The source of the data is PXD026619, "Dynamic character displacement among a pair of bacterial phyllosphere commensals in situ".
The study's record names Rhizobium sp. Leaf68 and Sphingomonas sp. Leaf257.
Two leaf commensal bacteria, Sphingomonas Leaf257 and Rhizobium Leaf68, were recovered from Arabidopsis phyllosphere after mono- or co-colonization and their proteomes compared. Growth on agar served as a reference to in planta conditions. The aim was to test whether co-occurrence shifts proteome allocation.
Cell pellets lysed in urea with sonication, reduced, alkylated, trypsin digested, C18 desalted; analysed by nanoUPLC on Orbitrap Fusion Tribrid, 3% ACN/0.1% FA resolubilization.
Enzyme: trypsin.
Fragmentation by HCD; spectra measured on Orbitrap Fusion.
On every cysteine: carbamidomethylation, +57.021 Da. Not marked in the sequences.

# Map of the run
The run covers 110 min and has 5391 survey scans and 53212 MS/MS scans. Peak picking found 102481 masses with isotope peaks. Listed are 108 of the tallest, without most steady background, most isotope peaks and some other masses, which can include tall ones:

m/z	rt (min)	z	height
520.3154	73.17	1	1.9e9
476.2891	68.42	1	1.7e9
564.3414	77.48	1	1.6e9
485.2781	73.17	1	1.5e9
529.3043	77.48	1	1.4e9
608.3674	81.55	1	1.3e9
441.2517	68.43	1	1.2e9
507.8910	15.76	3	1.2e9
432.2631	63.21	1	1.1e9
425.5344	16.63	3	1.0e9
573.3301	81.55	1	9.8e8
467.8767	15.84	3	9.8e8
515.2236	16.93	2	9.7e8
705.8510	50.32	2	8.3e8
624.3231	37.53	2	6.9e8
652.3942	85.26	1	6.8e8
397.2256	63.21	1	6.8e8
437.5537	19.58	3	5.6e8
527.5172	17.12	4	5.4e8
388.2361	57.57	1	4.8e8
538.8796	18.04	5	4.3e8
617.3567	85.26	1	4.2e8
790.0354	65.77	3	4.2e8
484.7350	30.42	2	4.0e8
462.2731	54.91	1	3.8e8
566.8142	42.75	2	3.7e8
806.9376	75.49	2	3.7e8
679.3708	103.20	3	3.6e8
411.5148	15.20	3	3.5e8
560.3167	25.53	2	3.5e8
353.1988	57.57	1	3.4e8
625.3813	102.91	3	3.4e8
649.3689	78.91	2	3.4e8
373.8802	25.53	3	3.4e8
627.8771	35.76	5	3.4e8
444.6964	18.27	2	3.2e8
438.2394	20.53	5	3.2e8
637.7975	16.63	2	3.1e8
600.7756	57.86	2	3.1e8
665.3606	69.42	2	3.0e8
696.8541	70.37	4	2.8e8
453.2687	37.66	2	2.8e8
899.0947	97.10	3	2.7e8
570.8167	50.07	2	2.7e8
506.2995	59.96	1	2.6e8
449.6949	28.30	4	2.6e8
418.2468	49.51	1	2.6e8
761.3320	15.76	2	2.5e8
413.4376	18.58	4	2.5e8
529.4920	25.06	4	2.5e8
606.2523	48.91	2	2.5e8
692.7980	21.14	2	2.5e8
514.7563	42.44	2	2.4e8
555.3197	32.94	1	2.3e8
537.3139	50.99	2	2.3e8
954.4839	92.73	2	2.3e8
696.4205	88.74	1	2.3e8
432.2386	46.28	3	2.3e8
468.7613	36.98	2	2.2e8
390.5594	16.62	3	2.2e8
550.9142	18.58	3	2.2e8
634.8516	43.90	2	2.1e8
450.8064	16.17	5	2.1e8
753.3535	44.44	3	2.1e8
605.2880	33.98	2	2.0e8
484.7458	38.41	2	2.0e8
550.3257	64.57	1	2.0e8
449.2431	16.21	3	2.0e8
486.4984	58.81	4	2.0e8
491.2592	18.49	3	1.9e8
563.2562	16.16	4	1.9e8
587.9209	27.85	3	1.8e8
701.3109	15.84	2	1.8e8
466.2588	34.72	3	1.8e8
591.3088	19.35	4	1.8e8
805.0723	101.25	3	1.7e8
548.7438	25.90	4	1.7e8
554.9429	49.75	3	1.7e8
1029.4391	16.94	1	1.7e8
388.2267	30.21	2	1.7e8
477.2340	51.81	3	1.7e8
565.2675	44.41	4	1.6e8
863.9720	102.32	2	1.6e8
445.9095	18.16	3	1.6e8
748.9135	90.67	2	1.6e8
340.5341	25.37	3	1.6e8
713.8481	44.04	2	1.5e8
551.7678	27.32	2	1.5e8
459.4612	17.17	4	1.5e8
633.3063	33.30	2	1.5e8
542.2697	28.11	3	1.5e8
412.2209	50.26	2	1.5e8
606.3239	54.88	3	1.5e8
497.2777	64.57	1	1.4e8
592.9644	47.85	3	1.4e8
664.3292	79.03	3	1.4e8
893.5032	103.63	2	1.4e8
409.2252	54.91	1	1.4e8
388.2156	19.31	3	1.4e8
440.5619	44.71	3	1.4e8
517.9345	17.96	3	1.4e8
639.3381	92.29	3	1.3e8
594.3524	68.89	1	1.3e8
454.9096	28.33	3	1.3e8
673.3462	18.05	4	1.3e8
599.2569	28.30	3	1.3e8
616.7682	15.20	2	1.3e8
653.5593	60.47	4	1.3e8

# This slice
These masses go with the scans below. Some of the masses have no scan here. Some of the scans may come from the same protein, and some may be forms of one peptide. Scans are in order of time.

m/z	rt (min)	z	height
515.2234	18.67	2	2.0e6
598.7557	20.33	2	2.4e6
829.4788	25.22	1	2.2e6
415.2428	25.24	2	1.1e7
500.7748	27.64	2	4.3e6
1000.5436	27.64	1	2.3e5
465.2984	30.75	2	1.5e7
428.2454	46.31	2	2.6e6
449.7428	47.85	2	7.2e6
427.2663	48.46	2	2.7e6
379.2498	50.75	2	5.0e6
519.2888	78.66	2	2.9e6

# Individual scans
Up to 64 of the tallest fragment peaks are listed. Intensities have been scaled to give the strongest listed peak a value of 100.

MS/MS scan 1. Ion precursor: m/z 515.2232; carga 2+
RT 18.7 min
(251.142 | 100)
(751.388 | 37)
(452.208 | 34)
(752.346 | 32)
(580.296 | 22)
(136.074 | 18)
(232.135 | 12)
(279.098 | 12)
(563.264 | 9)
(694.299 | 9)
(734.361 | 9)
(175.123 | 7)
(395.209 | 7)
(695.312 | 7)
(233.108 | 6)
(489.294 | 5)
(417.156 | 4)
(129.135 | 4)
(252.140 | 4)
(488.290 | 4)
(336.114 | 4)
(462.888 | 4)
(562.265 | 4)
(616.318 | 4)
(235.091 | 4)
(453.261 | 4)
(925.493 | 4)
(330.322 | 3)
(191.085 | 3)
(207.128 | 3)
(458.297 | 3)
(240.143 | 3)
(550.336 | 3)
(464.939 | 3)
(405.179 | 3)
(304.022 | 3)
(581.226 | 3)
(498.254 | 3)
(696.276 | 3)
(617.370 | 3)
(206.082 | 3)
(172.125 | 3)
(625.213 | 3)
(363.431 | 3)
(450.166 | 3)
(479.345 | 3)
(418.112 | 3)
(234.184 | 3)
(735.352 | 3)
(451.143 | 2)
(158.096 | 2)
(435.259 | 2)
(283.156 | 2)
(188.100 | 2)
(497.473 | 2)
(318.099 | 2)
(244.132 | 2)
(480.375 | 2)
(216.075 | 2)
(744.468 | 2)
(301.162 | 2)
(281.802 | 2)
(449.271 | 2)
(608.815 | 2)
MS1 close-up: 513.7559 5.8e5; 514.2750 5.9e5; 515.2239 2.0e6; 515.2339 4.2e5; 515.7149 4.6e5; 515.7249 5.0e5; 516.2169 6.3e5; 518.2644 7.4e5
Matched peaks: 136.074 -> imm(Y) | 158.096 -> y1-NH3 | 175.123 -> y1 | 232.135 -> y2 | 279.098 -> b2 | 318.099 -> b3-H2O | 336.114 -> b3 | 395.209 -> y3 | 450.166 -> b4 | 452.208 -> y4 | 563.264 -> y5-NH3 | 580.296 -> y5 | 694.299 -> y6 | 695.312 -> y6 isotope
Sequence: DYGNQGYGR
How sure: 99%
Protein: DUF2171 domain-containing protein (N4G62_07690, A0ABU5LPN5, Sphingomonas sanguinis)

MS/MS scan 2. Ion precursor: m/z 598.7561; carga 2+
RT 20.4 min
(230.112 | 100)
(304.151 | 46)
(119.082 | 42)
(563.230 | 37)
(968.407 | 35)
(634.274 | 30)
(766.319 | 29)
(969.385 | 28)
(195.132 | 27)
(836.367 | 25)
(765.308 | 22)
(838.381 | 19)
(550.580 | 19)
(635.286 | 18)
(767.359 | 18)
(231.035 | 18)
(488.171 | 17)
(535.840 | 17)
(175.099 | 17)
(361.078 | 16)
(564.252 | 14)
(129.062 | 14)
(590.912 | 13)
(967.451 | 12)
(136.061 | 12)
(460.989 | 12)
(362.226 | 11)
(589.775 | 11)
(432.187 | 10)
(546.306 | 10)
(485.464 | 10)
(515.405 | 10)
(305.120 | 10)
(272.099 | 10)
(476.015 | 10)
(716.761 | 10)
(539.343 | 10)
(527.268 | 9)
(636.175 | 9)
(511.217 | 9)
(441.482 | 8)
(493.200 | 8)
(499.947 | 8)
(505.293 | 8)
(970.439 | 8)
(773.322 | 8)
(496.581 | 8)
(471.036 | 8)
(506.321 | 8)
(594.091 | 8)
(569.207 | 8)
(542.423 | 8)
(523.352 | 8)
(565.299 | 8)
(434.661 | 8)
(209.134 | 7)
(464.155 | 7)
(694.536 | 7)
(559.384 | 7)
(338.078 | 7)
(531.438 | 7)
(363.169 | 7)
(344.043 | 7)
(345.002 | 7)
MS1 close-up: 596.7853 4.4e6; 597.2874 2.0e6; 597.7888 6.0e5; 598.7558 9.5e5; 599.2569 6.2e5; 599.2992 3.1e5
Matched peaks: 230.112 -> b2 | 304.151 -> y2 | 432.187 -> b4 | 563.230 -> b5 | 634.274 -> b6 | 635.286 -> b6 isotope | 765.308 -> y7 | 836.367 -> y8
Sequence: TQMAMAGSDER
How sure: 99%
Protein: ADP/GDP-polyphosphate phosphotransferase (NS319_17215, A0A147HSD5, Sphingomonas sanguinis)

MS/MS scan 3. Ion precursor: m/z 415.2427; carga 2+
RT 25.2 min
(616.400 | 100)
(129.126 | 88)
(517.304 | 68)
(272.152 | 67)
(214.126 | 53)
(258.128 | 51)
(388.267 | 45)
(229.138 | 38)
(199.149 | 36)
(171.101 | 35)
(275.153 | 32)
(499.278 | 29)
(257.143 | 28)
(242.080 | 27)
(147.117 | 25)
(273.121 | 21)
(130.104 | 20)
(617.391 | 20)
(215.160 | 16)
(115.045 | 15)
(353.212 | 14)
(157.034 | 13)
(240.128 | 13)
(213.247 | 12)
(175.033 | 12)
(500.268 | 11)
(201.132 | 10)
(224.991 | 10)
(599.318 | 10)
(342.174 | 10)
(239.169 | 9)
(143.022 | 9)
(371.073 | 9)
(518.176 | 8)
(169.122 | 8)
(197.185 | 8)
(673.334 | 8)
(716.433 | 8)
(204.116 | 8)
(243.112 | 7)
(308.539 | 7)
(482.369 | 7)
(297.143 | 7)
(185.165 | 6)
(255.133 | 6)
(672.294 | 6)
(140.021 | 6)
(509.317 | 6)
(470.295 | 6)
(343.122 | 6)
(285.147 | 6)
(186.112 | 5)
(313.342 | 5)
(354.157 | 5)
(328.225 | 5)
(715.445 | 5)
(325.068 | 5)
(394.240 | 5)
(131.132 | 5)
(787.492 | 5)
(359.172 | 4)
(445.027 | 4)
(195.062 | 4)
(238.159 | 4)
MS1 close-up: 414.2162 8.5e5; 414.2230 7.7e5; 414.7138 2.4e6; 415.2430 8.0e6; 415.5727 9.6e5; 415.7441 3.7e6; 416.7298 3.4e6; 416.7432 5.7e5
Matched peaks: 147.117 -> y1 | 214.126 -> b3 | 388.267 -> y3 | 500.268 -> y4-NH3 | 517.304 -> y4 | 616.400 -> y5 | 715.445 -> y6
Sequence: GGVVEIQK
How sure: 90%
Protein: DUF2147 domain-containing protein (HKX05_01780, A0A7Y7UP46, Sphingomonas sanguinis)

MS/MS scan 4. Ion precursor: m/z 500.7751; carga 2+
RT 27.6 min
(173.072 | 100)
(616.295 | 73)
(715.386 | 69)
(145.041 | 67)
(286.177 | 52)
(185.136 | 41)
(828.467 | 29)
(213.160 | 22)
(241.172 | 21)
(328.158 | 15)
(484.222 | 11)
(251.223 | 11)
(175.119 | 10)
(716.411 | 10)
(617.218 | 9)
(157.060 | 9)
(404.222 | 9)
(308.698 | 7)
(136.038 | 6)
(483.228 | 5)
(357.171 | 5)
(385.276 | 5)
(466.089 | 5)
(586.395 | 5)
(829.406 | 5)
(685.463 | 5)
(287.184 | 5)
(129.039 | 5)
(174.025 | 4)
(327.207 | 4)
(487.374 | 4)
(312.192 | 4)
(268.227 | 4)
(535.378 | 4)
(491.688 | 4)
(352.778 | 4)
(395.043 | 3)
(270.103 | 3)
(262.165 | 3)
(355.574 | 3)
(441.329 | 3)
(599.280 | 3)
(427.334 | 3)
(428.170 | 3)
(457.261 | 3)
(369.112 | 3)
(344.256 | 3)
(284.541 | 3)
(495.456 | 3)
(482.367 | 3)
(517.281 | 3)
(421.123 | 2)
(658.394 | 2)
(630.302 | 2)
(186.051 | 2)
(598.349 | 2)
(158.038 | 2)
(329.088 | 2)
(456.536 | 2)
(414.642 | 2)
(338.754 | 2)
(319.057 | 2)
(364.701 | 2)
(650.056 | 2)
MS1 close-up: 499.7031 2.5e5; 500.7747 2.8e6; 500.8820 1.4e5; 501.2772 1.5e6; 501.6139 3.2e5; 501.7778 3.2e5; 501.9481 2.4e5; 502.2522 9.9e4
Matched peaks: 175.119 -> y1 | 286.177 -> b3 | 287.184 -> b3 isotope | 404.222 -> y4 | 599.280 -> y6-NH3 | 616.295 -> y6 | 715.386 -> y7 | 828.467 -> y8
Sequence: TAIVDPGATR
How sure: 99%
Protein: SDR family NAD(P)-dependent oxidoreductase (N4G62_01710, A0ABU5LLD3, Sphingomonas sanguinis)

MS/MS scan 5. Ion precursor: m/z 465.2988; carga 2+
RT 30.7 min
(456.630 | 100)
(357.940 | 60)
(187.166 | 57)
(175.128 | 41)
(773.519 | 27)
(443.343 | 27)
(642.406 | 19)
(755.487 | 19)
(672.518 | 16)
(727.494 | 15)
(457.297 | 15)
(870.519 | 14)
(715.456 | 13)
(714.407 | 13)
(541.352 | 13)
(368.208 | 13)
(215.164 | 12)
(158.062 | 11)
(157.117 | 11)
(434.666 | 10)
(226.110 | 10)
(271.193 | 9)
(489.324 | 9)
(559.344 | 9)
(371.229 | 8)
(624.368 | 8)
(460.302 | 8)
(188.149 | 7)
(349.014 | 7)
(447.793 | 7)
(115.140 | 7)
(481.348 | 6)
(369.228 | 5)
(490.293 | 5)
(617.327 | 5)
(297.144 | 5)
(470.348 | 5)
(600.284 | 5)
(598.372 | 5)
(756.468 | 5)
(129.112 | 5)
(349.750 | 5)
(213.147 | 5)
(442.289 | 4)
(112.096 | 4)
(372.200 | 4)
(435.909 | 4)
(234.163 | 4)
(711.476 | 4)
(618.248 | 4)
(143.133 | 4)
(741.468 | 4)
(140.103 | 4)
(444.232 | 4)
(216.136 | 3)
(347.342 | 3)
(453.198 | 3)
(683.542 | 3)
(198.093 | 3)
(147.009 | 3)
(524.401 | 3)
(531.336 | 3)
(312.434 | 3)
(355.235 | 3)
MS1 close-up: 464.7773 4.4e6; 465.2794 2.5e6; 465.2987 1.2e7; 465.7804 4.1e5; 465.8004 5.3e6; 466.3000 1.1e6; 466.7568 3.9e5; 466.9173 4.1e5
Matched peaks: 129.112 -> a1 | 175.128 -> y1 | 369.228 -> b7-H2O^2 | 371.229 -> b3 | 442.289 -> y4-H2O | 460.302 -> y4 | 541.352 -> b5 | 559.344 -> y5 | 624.368 -> b6-H2O | 642.406 -> b6 | 727.494 -> a7 | 755.487 -> b7 | 756.468 -> y7-NH3 | 773.519 -> y7
Sequence: RTLVATLR
How sure: 90%
Protein: Xanthine dehydrogenase family protein subunit M (N4G62_02775, A0ABU5LM05, Sphingomonas sanguinis)

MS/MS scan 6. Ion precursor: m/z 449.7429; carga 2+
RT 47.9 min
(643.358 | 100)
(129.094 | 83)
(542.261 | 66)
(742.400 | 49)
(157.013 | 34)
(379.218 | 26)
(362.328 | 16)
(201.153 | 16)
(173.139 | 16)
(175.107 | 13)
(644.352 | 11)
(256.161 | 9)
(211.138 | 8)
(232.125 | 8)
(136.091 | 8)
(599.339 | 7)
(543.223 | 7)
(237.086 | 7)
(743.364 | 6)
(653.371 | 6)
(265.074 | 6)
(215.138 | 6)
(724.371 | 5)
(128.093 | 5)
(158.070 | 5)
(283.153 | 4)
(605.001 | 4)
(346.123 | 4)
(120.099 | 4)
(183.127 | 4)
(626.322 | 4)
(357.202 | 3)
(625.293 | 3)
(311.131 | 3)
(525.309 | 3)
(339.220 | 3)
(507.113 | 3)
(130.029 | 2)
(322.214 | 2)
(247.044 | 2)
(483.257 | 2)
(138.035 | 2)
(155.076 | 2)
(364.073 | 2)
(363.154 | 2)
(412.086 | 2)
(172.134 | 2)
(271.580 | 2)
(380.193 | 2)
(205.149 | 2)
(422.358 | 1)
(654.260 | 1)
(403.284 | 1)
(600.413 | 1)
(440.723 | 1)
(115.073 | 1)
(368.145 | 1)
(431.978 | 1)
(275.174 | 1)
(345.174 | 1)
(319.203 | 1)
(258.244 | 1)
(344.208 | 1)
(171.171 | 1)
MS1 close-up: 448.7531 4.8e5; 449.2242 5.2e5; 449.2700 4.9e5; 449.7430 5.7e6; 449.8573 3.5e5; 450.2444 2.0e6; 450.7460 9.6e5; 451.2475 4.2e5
Matched peaks: 256.161 -> b3 | 357.202 -> b4 | 379.218 -> y3 | 440.723 -> p-H2O^2 | 542.261 -> y4 | 625.293 -> y5-H2O | 724.371 -> b7 | 742.400 -> y6
Sequence: GVVTYFGR
How sure: 99%
Protein: Protease modulator HflK (N4G62_08620, A0ABU5LQ82, Sphingomonas sanguinis)

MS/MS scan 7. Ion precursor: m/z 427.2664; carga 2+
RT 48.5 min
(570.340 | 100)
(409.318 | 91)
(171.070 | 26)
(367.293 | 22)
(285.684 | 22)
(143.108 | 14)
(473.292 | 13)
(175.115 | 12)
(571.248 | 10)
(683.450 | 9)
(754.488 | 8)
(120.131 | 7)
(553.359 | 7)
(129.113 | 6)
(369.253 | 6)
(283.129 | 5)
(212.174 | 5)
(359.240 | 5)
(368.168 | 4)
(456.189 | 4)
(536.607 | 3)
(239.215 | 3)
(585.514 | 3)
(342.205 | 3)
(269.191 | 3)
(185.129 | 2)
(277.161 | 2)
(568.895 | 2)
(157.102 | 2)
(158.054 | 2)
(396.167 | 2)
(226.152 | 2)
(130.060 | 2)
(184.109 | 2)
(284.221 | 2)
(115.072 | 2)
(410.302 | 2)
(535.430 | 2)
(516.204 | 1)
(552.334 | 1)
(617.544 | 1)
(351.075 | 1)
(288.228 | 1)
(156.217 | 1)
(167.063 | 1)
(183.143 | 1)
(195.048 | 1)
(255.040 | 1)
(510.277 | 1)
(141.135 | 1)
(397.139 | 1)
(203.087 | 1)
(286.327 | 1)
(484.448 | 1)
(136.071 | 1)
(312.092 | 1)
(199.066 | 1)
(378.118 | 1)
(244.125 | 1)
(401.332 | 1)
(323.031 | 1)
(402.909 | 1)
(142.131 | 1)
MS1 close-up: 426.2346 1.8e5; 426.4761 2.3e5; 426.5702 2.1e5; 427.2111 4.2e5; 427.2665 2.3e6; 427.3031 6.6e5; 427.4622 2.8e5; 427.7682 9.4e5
Matched peaks: 129.113 -> imm(R) | 175.115 -> y1 | 277.161 -> y5-NH3^2 | 342.205 -> y6^2 | 359.240 -> y3 | 473.292 -> y4 | 570.340 -> y5
Sequence: VAIPNALR
How sure: 99%
Protein: Division/cell wall cluster transcriptional repressor MraZ (N4G62_11660, A0ABU5LRY5, Sphingomonas sanguinis)

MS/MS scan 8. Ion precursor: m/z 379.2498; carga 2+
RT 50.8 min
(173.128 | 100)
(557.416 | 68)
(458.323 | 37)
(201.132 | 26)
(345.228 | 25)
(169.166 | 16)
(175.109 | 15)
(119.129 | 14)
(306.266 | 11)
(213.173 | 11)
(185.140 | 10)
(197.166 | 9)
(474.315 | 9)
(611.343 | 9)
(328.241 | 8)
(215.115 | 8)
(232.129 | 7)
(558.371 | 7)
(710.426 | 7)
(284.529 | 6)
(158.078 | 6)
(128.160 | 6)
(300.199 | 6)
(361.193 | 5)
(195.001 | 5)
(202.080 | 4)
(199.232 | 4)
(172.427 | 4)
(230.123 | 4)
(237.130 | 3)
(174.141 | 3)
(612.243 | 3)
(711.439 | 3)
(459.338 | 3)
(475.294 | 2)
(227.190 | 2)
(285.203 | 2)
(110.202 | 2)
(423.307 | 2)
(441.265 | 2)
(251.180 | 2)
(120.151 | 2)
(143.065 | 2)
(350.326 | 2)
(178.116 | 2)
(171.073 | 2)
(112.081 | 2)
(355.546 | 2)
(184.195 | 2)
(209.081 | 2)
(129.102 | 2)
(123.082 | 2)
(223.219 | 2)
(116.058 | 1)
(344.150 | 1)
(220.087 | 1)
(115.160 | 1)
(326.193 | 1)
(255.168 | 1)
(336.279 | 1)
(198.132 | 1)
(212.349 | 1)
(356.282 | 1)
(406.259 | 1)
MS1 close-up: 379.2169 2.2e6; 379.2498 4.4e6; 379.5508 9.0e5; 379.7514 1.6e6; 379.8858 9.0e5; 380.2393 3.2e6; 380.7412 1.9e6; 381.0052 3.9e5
Matched peaks: 173.128 -> a2 | 215.115 -> y2-NH3 | 300.199 -> b3 | 345.228 -> y3 | 441.265 -> y4-NH3 | 458.323 -> y4
Sequence: SIVLIGR
How sure: 30%
Protein: fructokinase (N4G62_02125, A0ABU5LLL9, Sphingomonas sanguinis), if the peptide is right

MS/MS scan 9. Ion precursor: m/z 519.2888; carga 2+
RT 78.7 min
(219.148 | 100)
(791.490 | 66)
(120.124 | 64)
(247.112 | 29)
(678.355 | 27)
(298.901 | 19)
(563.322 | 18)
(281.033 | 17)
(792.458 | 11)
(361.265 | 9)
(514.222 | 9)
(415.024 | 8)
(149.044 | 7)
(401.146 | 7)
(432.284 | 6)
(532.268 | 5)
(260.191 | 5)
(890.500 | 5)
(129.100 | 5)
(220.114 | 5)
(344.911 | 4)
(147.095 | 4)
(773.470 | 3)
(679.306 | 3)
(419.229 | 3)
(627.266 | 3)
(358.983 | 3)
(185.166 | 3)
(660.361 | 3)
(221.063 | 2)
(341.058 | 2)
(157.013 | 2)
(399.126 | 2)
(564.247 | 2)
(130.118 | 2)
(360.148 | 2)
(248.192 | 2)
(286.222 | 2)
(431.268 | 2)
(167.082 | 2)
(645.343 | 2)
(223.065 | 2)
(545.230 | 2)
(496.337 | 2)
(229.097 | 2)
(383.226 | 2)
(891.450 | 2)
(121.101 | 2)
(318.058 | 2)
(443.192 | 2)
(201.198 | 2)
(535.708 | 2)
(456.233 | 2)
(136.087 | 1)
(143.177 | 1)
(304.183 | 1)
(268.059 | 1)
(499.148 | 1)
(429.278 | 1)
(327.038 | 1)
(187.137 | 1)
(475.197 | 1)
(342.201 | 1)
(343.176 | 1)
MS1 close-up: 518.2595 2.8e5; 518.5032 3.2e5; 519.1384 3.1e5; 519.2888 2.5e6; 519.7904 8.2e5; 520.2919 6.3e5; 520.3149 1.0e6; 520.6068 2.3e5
Matched peaks: 129.100 -> y1-H2O | 219.148 -> a2 | 260.191 -> y2 | 432.284 -> y4 | 563.322 -> y5 | 660.361 -> y6-H2O | 678.355 -> y6 | 890.500 -> y8 | 891.450 -> b8
Sequence: FVIDMATLK
How sure: 99%
Protein: NAD(P)-dependent alcohol dehydrogenase (N4G62_17210, A0ABU5LV14, Sphingomonas sanguinis)

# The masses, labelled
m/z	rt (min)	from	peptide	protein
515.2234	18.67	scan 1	DYGNQGYGR	DUF2171 domain-containing protein (A0ABU5LPN5)
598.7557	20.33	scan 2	TQMAMAGSDER	ADP/GDP-polyphosphate phosphotransferase (A0A147HSD5)
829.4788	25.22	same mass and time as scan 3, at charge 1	GGVVEIQK	DUF2147 domain-containing protein (A0A7Y7UP46)
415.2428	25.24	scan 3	GGVVEIQK	DUF2147 domain-containing protein (A0A7Y7UP46)
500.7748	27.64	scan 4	TAIVDPGATR	SDR family NAD(P)-dependent oxidoreductase (A0ABU5LLD3)
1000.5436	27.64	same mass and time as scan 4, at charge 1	TAIVDPGATR	SDR family NAD(P)-dependent oxidoreductase (A0ABU5LLD3)
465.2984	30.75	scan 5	RTLVATLR	Xanthine dehydrogenase family protein subunit M (A0ABU5LM05)
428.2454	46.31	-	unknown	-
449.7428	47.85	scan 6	GVVTYFGR	Protease modulator HflK (A0ABU5LQ82)
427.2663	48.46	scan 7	VAIPNALR	Division/cell wall cluster transcriptional repressor MraZ (A0ABU5LRY5)
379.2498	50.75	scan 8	SIVLIGR (only a guess)	fructokinase (A0ABU5LLL9), if the peptide is right
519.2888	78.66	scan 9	FVIDMATLK	NAD(P)-dependent alcohol dehydrogenase (A0ABU5LV14)